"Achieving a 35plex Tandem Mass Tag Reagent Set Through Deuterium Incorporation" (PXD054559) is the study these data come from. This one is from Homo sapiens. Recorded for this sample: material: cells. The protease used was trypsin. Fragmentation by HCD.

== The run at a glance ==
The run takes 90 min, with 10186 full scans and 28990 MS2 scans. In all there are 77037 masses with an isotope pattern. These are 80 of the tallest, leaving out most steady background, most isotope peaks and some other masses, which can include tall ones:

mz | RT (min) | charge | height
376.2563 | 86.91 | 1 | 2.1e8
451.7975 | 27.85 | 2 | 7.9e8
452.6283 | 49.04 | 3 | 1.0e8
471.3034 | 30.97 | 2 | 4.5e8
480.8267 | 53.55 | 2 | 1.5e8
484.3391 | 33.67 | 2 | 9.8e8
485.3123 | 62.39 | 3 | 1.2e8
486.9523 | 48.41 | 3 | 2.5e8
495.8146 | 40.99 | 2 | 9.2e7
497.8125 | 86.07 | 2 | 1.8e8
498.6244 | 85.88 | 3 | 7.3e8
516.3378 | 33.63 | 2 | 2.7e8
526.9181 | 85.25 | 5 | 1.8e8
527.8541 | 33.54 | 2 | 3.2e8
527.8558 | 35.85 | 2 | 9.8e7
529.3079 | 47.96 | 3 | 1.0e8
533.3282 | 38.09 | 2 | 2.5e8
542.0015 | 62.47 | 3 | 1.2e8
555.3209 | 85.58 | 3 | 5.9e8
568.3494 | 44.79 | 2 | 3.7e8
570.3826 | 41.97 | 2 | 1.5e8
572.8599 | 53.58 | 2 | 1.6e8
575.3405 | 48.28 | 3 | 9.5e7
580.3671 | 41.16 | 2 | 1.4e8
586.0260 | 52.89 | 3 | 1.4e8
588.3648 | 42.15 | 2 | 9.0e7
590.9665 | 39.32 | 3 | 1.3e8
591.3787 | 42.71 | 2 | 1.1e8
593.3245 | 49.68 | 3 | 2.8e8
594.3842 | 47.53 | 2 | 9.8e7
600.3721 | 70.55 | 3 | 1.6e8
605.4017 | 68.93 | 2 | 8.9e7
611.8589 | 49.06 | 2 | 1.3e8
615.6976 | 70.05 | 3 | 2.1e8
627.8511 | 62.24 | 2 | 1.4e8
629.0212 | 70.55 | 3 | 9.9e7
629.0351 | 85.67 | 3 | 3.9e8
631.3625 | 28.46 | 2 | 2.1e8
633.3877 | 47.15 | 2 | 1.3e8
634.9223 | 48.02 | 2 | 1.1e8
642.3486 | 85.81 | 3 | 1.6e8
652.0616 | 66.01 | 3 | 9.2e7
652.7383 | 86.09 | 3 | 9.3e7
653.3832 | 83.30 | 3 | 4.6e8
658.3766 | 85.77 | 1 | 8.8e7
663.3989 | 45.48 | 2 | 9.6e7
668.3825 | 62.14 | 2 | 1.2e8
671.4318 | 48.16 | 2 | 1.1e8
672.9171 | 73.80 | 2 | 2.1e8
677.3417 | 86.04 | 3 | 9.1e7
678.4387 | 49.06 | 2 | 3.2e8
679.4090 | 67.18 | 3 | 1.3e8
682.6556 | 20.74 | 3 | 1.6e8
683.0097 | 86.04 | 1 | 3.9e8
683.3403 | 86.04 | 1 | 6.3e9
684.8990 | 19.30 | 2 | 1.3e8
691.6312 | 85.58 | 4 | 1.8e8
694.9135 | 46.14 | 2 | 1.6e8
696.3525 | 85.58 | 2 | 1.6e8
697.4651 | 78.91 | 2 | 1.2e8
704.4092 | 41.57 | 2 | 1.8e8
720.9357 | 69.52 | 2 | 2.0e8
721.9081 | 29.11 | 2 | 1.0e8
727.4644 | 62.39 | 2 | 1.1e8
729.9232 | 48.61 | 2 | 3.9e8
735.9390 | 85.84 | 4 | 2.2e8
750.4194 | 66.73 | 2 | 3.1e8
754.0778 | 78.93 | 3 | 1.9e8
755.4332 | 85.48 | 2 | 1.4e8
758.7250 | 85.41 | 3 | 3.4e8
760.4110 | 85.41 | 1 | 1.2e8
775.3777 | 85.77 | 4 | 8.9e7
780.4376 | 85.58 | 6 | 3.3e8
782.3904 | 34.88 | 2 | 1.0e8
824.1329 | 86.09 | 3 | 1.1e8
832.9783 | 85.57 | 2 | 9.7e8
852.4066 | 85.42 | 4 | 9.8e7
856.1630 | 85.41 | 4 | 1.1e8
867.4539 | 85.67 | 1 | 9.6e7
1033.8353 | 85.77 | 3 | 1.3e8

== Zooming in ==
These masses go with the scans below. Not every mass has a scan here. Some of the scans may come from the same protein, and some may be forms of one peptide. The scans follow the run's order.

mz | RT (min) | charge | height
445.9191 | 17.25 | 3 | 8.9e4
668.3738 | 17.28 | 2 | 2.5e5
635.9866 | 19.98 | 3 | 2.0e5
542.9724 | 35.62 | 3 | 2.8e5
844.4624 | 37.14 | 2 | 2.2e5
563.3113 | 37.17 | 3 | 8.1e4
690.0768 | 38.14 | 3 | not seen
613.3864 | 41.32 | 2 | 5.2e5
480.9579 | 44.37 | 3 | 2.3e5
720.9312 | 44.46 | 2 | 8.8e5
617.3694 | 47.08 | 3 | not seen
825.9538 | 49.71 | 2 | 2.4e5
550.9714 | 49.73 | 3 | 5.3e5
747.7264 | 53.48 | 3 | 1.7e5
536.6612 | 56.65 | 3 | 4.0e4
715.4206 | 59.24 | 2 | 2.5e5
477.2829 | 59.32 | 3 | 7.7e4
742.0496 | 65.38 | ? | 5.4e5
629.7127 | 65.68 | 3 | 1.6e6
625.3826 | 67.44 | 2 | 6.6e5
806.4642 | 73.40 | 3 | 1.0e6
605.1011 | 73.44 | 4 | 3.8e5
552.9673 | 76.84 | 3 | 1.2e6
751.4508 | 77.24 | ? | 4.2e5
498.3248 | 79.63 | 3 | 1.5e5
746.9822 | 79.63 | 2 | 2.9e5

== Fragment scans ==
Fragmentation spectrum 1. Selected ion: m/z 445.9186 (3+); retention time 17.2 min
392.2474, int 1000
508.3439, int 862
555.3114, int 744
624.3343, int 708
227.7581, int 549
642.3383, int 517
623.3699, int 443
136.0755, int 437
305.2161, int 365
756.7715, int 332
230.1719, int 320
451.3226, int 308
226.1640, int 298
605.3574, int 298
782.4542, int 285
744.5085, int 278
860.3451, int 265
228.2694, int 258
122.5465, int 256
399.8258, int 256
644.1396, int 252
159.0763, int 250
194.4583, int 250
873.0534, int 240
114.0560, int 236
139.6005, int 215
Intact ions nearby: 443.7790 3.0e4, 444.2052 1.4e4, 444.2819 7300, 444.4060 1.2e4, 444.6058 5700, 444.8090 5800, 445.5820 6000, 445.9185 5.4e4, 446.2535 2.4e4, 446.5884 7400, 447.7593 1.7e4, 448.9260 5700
Proposed peptides: {"[TMTpro]-SYSADGK[TMTpro]": "confident"}
From: TGF-beta-activated kinase 1 and MAP3K7-binding protein 1 (TAB1, Q15750)
Identified fragments: 136.0755 = imm(Y); 159.0763 = internal SA; 226.1640 = y1 2+; 305.2161 = whole tag; 392.2474 = b1; 451.3226 = y1; 508.3439 = y2; 555.3114 = b2; 605.3574 = y3-H2O; 623.3699 = y3; 624.3343 = b3-H2O; 642.3383 = b3

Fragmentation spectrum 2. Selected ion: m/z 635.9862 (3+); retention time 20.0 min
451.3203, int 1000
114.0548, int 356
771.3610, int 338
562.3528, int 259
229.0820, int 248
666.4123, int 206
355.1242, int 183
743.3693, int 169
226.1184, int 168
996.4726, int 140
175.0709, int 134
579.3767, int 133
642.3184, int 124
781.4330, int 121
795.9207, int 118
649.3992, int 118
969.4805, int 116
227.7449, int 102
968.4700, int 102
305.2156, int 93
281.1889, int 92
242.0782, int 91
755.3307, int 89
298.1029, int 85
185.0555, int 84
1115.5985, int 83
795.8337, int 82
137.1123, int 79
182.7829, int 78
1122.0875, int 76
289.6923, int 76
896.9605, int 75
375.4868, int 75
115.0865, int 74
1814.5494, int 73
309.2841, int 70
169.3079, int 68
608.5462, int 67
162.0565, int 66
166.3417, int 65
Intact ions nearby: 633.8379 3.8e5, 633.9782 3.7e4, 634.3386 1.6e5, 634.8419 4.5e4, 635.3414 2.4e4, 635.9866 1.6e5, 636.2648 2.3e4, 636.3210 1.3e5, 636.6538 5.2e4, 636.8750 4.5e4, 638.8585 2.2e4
Proposed peptides: {"[Acetyl]-ADSGLREPQEDSQK[TMTpro]": "confident"}
From: Torsin-1A-interacting protein 2 (TOR1AIP2, Q8NFQ8)
Identified fragments: 114.0548 = b1; 226.1184 = internal PQ; 229.0820 = b2; 298.1029 = b3-H2O; 305.2156 = whole tag; 355.1242 = b4-H2O; 451.3203 = y1; 562.3528 = y2-NH3; 579.3767 = y2; 642.3184 = b6; 666.4123 = y3; 743.3693 = a7; 771.3610 = b7; 781.4330 = y4; 795.9207 = y11 2+; 896.9605 = y13 2+; 996.4726 = b9

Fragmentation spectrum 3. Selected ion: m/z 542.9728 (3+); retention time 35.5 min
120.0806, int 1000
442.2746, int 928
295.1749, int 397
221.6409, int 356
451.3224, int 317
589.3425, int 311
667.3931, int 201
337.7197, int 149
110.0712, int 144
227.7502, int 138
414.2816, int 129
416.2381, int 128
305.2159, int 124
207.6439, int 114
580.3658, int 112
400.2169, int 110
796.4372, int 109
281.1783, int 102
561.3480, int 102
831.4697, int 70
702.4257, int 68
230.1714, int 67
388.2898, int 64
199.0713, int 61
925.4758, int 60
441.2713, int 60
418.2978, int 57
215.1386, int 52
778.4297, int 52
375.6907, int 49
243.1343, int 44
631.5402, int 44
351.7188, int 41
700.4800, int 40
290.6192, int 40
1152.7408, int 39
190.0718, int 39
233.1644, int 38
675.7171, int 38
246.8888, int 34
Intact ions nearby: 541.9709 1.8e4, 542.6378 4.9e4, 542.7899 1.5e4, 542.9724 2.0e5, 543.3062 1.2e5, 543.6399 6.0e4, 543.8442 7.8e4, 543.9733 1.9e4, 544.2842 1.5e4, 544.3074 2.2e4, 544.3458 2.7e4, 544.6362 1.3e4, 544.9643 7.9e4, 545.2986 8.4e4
Proposed peptides: {"[TMTpro]-HFLEESEK[TMTpro]": "confident"}
From: Metalloendopeptidase OMA1, mitochondrial (OMA1, Q96E52)
Identified fragments: 110.0712 = imm(H); 120.0806 = imm(F); 215.1386 = internal LE-CO; 221.6409 = b1 2+; 243.1343 = internal LE; 295.1749 = b2 2+; 305.2159 = whole tag; 351.7188 = b3 2+; 414.2816 = a1; 416.2381 = b4 2+; 442.2746 = b1; 451.3224 = y1; 561.3480 = a2; 580.3658 = y2; 589.3425 = b2; 667.3931 = y3; 702.4257 = b3; 778.4297 = y4-H2O; 796.4372 = y4; 831.4697 = b4; 925.4758 = y5

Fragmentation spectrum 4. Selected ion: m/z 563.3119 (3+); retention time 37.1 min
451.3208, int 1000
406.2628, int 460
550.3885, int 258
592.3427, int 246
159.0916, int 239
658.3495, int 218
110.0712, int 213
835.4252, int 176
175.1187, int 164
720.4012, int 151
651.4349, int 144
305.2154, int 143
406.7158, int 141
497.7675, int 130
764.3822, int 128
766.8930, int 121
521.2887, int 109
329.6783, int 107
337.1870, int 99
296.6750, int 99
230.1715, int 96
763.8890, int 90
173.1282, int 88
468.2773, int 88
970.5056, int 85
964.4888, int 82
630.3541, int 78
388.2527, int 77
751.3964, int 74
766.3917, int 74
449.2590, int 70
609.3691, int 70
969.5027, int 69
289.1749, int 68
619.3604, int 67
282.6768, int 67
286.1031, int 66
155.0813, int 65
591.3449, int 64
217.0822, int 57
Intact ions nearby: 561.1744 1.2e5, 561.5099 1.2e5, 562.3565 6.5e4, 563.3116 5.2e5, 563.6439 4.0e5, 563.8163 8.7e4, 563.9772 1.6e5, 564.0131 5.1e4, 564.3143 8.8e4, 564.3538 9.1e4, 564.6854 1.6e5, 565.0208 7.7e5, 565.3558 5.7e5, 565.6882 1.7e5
Proposed peptides: {"[TMTpro]-TWQDSDTVK[TMTpro]": "confident"}
From: Torsin-1A-interacting protein 2 (TOR1AIP2, Q8NFQ8)
Identified fragments: 159.0916 = imm(W); 217.0822 = internal DT; 305.2154 = whole tag; 406.2628 = b1; 451.3208 = y1; 550.3885 = y2; 592.3427 = b2; 651.4349 = y3; 720.4012 = b3; 835.4252 = b4

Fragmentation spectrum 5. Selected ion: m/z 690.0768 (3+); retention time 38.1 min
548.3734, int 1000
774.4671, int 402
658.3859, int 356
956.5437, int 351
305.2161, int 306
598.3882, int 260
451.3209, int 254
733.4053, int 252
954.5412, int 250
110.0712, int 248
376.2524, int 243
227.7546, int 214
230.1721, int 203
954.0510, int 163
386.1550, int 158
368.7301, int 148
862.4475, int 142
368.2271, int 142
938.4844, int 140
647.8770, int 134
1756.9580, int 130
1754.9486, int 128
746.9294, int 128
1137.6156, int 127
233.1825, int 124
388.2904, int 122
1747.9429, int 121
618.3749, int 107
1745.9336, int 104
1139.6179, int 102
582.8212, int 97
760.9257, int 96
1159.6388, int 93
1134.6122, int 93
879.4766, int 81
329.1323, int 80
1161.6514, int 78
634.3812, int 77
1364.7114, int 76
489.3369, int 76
Proposed peptides: {"[TMTpro]-ALEDEK[TMTpro]PEPK[TMTpro]": "confident"}
From: Centrosomal protein of 78 kDa (CEP78, Q5JTW2)
Identified fragments: 305.2161 = whole tag; 376.2524 = b1; 451.3209 = y1; 489.3369 = b2; 548.3734 = y2; 618.3749 = b3; 647.8770 = b6 2+; 733.4053 = b4; 760.9257 = b8 2+; 774.4671 = y4; 862.4475 = b5

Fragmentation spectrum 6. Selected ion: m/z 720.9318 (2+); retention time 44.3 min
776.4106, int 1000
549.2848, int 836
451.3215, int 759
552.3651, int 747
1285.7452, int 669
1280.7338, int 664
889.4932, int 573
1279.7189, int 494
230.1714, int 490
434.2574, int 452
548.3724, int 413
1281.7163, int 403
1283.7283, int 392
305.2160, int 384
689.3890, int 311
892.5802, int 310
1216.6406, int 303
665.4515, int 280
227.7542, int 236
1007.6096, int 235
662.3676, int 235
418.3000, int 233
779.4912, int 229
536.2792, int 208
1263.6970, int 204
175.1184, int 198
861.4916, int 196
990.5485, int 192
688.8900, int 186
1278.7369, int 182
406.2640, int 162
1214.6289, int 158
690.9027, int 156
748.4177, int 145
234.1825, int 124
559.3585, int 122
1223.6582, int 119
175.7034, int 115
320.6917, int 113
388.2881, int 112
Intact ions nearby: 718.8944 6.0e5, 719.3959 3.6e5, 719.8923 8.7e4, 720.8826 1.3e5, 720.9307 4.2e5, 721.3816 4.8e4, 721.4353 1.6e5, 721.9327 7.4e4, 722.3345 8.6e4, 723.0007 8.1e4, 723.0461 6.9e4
Proposed peptides: {"[TMTpro]-EDLNITK[TMTpro]": "confident"}
From: Metalloendopeptidase OMA1, mitochondrial (OMA1, Q96E52)
Identified fragments: 305.2160 = whole tag; 406.2640 = a1; 434.2574 = b1; 451.3215 = y1; 549.2848 = b2; 552.3651 = y2; 662.3676 = b3; 665.4515 = y3; 748.4177 = a4; 776.4106 = b4; 779.4912 = y4; 889.4932 = b5; 892.5802 = y5; 990.5485 = b6; 1007.6096 = y6

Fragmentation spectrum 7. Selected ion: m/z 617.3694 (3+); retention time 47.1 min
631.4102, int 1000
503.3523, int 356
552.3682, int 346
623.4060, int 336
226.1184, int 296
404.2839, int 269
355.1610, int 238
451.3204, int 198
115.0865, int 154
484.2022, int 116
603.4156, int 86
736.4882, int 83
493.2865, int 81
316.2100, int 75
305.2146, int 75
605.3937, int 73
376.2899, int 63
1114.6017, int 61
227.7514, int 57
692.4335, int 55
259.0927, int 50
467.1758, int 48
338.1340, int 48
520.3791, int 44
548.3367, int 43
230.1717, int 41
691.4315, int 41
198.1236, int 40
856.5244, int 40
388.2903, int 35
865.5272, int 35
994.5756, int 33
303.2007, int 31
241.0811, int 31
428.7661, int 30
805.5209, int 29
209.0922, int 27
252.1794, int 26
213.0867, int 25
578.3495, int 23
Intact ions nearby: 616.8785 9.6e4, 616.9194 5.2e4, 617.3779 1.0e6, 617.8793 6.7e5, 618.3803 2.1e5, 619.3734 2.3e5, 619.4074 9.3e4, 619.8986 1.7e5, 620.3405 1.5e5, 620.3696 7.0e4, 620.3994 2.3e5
Proposed peptides: {"[TMTpro]-VVQPQEEIATK[TMTpro]": "confident"}
From: Integrator complex subunit 4 (INTS4, Q96HW7)
Identified fragments: 198.1236 = internal QP-CO; 226.1184 = internal QP; 241.0811 = internal EE-H2O; 259.0927 = internal EE; 303.2007 = y3-H2O 2+; 305.2146 = whole tag; 355.1610 = internal PQE; 376.2899 = a1; 404.2839 = b1; 451.3204 = y1; 484.2022 = internal PQEE; 503.3523 = b2; 552.3682 = y2; 603.4156 = a3; 605.3937 = y3-H2O; 623.4060 = y3; 631.4102 = b3; 736.4882 = y4; 856.5244 = b5; 865.5272 = y5; 994.5756 = y6; 1114.6017 = b7

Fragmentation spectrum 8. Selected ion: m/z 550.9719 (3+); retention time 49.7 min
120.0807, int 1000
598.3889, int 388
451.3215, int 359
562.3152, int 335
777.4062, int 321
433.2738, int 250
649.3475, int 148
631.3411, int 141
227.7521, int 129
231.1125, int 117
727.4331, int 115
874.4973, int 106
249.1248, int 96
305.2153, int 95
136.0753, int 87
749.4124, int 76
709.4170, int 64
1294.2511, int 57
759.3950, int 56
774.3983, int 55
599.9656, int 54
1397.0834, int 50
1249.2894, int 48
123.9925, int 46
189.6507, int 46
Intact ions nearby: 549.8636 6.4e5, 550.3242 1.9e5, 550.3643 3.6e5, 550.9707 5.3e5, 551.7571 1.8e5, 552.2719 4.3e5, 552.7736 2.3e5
Proposed peptides: {"[TMTpro]-QESQFEFK[TMTpro]": "confident"}
From: Membrane-associated guanylate kinase, WW and PDZ domain-containing protein 1 (MAGI1, Q96QZ7)
Identified fragments: 120.0807 = imm(F); 305.2153 = whole tag; 433.2738 = b1; 451.3215 = y1; 562.3152 = b2; 598.3889 = y2; 631.3411 = b3-H2O; 649.3475 = b3; 709.4170 = y3-H2O; 727.4331 = y3; 749.4124 = a4; 759.3950 = b4-H2O; 777.4062 = b4; 874.4973 = y4

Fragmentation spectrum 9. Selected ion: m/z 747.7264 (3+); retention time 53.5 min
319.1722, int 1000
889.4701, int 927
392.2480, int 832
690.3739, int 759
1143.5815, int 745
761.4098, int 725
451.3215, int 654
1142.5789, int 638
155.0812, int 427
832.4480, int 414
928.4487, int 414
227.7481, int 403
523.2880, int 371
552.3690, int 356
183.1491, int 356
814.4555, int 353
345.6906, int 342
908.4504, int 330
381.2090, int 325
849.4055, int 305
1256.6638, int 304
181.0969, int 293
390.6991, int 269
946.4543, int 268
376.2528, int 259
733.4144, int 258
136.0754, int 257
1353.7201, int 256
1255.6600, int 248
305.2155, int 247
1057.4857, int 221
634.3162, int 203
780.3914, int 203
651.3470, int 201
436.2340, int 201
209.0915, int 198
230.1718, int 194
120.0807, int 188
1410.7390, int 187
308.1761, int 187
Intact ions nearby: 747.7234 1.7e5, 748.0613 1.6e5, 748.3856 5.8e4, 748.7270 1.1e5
Proposed peptides: {"[TMTpro]-SPSGGAAGPLLT[Dehydrated]PSQSLDGSR": "leaning", "[TMTpro]-SPSGGAAGPLLTPS[Dehydrated]QSLDGSR": "doubtful"}
Localization is not certain.
From: BTB/POZ domain-containing protein KCTD12 (KCTD12, Q96CX2)
Identified fragments (best match): 155.0812 = internal GP; 181.0969 = internal T[Dehydrated]P; 209.0915 = y4-NH3 2+; 305.2155 = whole tag; 319.1722 = y3; 392.2480 = b1; 634.3162 = y6; 690.3739 = b5; 733.4144 = a6; 761.4098 = b6; 832.4480 = b7; 849.4055 = y8; 889.4701 = b8; 928.4487 = y9-H2O; 946.4543 = y9; 1142.5789 = y11; 1143.5815 = y11 iso1; 1255.6600 = y12; 1256.6638 = y12 iso1

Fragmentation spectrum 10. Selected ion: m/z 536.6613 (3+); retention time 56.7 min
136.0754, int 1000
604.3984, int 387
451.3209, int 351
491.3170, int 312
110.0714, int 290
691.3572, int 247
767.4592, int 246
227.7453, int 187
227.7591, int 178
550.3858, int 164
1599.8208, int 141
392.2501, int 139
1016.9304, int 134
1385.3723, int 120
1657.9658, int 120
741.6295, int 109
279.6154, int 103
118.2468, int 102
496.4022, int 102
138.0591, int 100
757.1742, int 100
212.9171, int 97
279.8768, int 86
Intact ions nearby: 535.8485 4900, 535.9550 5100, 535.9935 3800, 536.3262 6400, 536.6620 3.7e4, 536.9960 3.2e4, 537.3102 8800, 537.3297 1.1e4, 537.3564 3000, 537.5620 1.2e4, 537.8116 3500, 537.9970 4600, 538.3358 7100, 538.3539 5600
Proposed peptides: {"[TMTpro]-SVIYYQVK[TMTpro]": "confident"}
From: Dedicator of cytokinesis protein 1 (DOCK1, Q14185)
Identified fragments: 136.0754 = imm(Y); 392.2501 = b1; 451.3209 = y1; 491.3170 = b2; 550.3858 = y2; 604.3984 = b3; 767.4592 = b4

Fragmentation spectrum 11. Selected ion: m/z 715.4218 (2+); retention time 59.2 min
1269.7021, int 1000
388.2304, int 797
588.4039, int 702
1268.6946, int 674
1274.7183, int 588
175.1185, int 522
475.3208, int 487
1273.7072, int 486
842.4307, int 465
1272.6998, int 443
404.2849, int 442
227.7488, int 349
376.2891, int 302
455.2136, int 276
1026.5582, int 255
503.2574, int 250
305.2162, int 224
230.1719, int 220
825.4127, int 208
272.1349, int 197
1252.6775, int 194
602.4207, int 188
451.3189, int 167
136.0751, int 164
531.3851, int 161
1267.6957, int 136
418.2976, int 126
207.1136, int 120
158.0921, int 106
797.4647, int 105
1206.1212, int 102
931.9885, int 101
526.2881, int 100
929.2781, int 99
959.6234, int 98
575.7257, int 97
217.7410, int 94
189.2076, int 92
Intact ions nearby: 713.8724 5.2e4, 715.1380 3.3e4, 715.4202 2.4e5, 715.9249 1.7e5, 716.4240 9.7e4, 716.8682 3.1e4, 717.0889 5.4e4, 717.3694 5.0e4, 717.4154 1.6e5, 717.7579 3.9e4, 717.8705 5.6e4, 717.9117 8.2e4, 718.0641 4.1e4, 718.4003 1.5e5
Proposed peptides: {"[TMTpro]-VAIPIEDVNR": "confident"}
From: Dedicator of cytokinesis protein 1 (DOCK1, Q14185)
Identified fragments: 158.0921 = y1-NH3; 175.1185 = y1; 272.1349 = y2-NH3; 305.2162 = whole tag; 376.2891 = a1; 388.2304 = y3; 404.2849 = b1; 455.2136 = internal PIED; 475.3208 = b2; 503.2574 = y4; 588.4039 = b3; 825.4127 = y7-NH3; 842.4307 = y7; 1026.5582 = y9

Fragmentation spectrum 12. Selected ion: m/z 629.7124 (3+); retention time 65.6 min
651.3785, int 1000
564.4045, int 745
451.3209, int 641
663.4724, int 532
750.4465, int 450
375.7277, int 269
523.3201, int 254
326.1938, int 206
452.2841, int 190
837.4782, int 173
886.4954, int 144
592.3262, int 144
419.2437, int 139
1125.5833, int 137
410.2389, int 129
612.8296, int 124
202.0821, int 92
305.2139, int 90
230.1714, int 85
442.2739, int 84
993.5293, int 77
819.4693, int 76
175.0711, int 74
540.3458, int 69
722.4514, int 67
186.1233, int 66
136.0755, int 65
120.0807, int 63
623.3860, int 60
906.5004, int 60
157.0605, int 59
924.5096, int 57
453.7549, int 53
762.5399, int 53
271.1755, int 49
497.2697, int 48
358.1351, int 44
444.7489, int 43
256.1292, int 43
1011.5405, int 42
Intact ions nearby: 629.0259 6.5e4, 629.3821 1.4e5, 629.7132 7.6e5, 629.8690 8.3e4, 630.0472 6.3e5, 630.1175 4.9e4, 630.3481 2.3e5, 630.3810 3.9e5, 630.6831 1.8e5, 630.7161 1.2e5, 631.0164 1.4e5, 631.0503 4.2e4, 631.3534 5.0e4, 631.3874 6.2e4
Proposed peptides: {"[TMTpro]-FAQVSSSNVVLK[TMTpro]": "confident"}
From: Uncharacterized protein C1orf198 (C1orf198, Q9H425)
Identified fragments: 120.0807 = imm(F); 157.0605 = internal SS-H2O; 175.0711 = internal SS; 202.0821 = internal SN; 305.2139 = whole tag; 451.3209 = y1; 452.2841 = b1; 523.3201 = b2; 564.4045 = y2; 623.3860 = a3; 651.3785 = b3; 663.4724 = y3; 722.4514 = a4; 750.4465 = b4; 762.5399 = y4; 819.4693 = b5-H2O; 837.4782 = b5; 906.5004 = b6-H2O; 924.5096 = b6; 993.5293 = b7-H2O; 1011.5405 = b7; 1125.5833 = b8

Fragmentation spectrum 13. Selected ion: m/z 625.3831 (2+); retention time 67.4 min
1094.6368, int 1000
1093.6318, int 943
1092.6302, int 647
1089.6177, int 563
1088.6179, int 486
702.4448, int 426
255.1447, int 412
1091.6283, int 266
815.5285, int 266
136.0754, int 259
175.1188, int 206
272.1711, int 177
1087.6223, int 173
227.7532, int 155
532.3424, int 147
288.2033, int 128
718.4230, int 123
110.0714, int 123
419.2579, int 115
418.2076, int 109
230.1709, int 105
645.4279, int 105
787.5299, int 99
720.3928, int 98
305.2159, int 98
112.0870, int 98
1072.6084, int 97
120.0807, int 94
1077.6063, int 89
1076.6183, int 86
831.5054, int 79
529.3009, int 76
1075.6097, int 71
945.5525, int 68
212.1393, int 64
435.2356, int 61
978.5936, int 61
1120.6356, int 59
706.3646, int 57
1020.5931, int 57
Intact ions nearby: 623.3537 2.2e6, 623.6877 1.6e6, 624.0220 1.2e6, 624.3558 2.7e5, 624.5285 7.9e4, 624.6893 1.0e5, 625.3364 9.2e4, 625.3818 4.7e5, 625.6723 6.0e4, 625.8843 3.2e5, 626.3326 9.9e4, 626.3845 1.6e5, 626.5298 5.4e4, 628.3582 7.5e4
Proposed peptides: {"[TMTpro]-NLLGLYPR": "confident"}
From: Apoptosis-stimulating of p53 protein 2 (TP53BP2, Q13625) (or a close relative)
Identified fragments: 112.0870 = imm(R-NH3); 136.0754 = imm(Y); 175.1188 = y1; 255.1447 = y2-NH3; 272.1711 = y2; 305.2159 = whole tag; 418.2076 = y3-NH3; 419.2579 = b1; 435.2356 = y3; 532.3424 = b2; 645.4279 = b3; 702.4448 = b4; 718.4230 = y6; 787.5299 = a5; 815.5285 = b5; 831.5054 = y7; 978.5936 = b6

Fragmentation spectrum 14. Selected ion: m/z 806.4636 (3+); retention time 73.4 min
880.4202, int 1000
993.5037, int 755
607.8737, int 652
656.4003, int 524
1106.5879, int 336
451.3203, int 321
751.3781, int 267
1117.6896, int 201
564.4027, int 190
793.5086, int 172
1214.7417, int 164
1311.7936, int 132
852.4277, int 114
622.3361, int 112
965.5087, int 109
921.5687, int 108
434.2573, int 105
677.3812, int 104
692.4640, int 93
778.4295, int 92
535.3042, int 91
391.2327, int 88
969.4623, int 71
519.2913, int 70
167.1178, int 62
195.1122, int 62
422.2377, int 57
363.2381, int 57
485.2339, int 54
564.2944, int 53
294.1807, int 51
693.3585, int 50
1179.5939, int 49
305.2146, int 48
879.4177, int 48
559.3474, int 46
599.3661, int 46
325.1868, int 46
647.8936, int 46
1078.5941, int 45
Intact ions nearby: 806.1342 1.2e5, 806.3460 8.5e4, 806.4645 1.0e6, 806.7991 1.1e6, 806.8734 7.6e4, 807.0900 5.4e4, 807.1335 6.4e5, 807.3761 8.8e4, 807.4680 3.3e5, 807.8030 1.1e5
Proposed peptides: {"[TMTpro]-ETSEELLPPPVQTQIK[TMTpro]": "confident"}
From: NADH dehydrogenase [ubiquinone] 1 alpha subcomplex assembly factor 2 (NDUFAF2, Q8N183)
Identified fragments: 167.1178 = internal PP-CO; 195.1122 = internal PP; 294.1807 = internal PPV; 305.2146 = whole tag; 325.1868 = internal PVQ; 391.2327 = internal PPPV; 422.2377 = internal PPVQ; 434.2573 = b1; 451.3203 = y1; 519.2913 = internal PPPVQ; 535.3042 = b2; 559.3474 = y7 2+; 564.4027 = y2; 599.3661 = y8-NH3 2+; 607.8737 = y8 2+; 622.3361 = b3; 647.8936 = y9-NH3 2+; 656.4003 = y9 2+; 692.4640 = y3; 751.3781 = b4; 793.5086 = y4; 852.4277 = a5; 880.4202 = b5; 921.5687 = y5; 965.5087 = a6; 993.5037 = b6; 1078.5941 = a7; 1106.5879 = b7; 1117.6896 = y7; 1214.7417 = y8; 1311.7936 = y9

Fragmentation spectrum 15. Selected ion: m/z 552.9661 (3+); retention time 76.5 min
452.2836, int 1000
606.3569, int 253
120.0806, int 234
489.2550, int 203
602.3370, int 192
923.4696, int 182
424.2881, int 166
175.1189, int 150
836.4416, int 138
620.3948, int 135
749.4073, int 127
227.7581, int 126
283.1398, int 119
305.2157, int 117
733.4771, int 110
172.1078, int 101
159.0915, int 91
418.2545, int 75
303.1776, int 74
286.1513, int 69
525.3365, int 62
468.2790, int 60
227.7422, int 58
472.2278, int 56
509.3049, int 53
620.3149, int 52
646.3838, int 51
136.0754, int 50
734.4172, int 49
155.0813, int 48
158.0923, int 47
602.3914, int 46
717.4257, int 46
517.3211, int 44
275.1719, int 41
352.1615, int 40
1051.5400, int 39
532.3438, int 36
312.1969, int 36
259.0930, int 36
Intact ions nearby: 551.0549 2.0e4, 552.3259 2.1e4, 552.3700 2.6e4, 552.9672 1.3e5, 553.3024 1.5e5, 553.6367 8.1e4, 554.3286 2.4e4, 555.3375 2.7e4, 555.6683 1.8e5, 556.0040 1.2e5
Proposed peptides: {"[TMTpro]-FPGQSSFLWQR": "confident"}
From: Torsin-1A-interacting protein 2 (TOR1AIP2, Q8NFQ8)
Identified fragments: 120.0806 = imm(F); 155.0813 = internal PG; 158.0923 = y1-NH3; 159.0915 = imm(W); 175.1189 = y1; 283.1398 = internal PGQ; 286.1513 = y2-NH3; 303.1776 = y2; 305.2157 = whole tag; 424.2881 = a1; 452.2836 = b1; 472.2278 = y3-NH3; 489.2550 = y3; 602.3370 = y4; 606.3569 = b3; 734.4172 = b4; 749.4073 = y5; 836.4416 = y6; 923.4696 = y7; 1051.5400 = y8

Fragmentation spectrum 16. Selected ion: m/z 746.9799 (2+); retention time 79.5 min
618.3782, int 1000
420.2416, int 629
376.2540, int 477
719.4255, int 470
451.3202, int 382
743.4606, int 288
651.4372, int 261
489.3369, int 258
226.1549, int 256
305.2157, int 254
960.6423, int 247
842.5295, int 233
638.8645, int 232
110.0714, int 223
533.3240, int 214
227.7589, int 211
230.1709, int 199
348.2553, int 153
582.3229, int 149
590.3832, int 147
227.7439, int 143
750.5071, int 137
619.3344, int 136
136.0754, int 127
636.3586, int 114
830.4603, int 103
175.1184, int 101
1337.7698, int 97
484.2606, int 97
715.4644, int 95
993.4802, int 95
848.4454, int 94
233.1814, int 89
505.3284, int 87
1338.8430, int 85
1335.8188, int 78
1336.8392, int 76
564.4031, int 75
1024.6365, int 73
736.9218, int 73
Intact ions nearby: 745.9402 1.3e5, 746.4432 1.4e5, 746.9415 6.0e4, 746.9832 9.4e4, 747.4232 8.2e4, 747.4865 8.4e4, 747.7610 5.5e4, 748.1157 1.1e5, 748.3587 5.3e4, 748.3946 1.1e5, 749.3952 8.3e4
Proposed peptides: {"[TMTpro]-DLPLVSIK[TMTpro]": "fairly confident"}
From: Centrosomal protein of 78 kDa (CEP78, Q5JTW2)
Identified fragments: 305.2157 = whole tag; 420.2416 = b1; 451.3202 = y1; 505.3284 = a2; 533.3240 = b2; 564.4031 = y2; 651.4372 = y3; 715.4644 = a4; 743.4606 = b4; 750.5071 = y4; 842.5295 = b5; 960.6423 = y6; 1024.6365 = b7-H2O

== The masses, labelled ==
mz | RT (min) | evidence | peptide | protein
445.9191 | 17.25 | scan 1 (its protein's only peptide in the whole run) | [TMTpro]-SYSADGK[TMTpro] | TAB1 (rests on one peptide)
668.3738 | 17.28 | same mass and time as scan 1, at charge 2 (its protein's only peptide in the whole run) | [TMTpro]-SYSADGK[TMTpro] | TAB1 (rests on one peptide)
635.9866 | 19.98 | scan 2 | [Acetyl]-ADSGLREPQEDSQK[TMTpro] | TOR1AIP2
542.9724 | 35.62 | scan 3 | [TMTpro]-HFLEESEK[TMTpro] | OMA1
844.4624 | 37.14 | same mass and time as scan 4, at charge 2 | [TMTpro]-TWQDSDTVK[TMTpro] | TOR1AIP2
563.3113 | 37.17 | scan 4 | [TMTpro]-TWQDSDTVK[TMTpro] | TOR1AIP2
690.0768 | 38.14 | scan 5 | [TMTpro]-ALEDEK[TMTpro]PEPK[TMTpro] | CEP78
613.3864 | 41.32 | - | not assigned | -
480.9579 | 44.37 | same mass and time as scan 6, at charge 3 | [TMTpro]-EDLNITK[TMTpro] | OMA1
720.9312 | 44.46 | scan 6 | [TMTpro]-EDLNITK[TMTpro] | OMA1
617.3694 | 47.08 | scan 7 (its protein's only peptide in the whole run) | [TMTpro]-VVQPQEEIATK[TMTpro] | INTS4 (rests on one peptide)
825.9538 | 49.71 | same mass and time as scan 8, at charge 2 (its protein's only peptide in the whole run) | [TMTpro]-QESQFEFK[TMTpro] | MAGI1 (rests on one peptide)
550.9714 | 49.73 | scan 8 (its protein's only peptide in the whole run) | [TMTpro]-QESQFEFK[TMTpro] | MAGI1 (rests on one peptide)
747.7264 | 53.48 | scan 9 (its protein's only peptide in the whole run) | [TMTpro]-SPSGGAAGPLLT[Dehydrated]PSQSLDGSR (site uncertain) | KCTD12 (rests on one peptide)
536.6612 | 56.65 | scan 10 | [TMTpro]-SVIYYQVK[TMTpro] | DOCK1
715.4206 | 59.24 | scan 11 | [TMTpro]-VAIPIEDVNR | DOCK1
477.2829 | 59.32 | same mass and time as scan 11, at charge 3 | [TMTpro]-VAIPIEDVNR | DOCK1
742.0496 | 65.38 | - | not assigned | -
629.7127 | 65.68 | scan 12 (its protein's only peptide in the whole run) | [TMTpro]-FAQVSSSNVVLK[TMTpro] | C1orf198 (rests on one peptide)
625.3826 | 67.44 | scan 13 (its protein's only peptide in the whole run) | [TMTpro]-NLLGLYPR | TP53BP2 (or a close relative) (rests on one peptide)
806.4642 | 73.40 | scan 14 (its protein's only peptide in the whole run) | [TMTpro]-ETSEELLPPPVQTQIK[TMTpro] | NDUFAF2 (rests on one peptide)
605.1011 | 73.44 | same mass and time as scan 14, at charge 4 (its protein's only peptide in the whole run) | [TMTpro]-ETSEELLPPPVQTQIK[TMTpro] | NDUFAF2 (rests on one peptide)
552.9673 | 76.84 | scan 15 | [TMTpro]-FPGQSSFLWQR | TOR1AIP2
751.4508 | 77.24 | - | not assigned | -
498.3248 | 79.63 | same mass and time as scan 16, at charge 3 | [TMTpro]-DLPLVSIK[TMTpro] | CEP78
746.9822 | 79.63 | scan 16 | [TMTpro]-DLPLVSIK[TMTpro] | CEP78

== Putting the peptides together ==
- Scans 2, 4 and 15: 3 peptides of Torsin-1A-interacting protein 2 (TOR1AIP2, Q8NFQ8). These scans cover residues 2-15, 266-276 and 336-344 of its 470 residues.
- Scans 3 and 6: 2 peptides of Metalloendopeptidase OMA1, mitochondrial (OMA1, Q96E52). These scans cover residues 483-497 of its 524 residues.
- Scans 5 and 16: 2 peptides of Centrosomal protein of 78 kDa (CEP78, Q5JTW2). These scans cover residues 67-74 and 579-588 of its 689 residues.
- Scans 10 and 11: 2 peptides of Dedicator of cytokinesis protein 1 (DOCK1, Q14185). These scans cover residues 480-487 and 497-506 of its 1865 residues.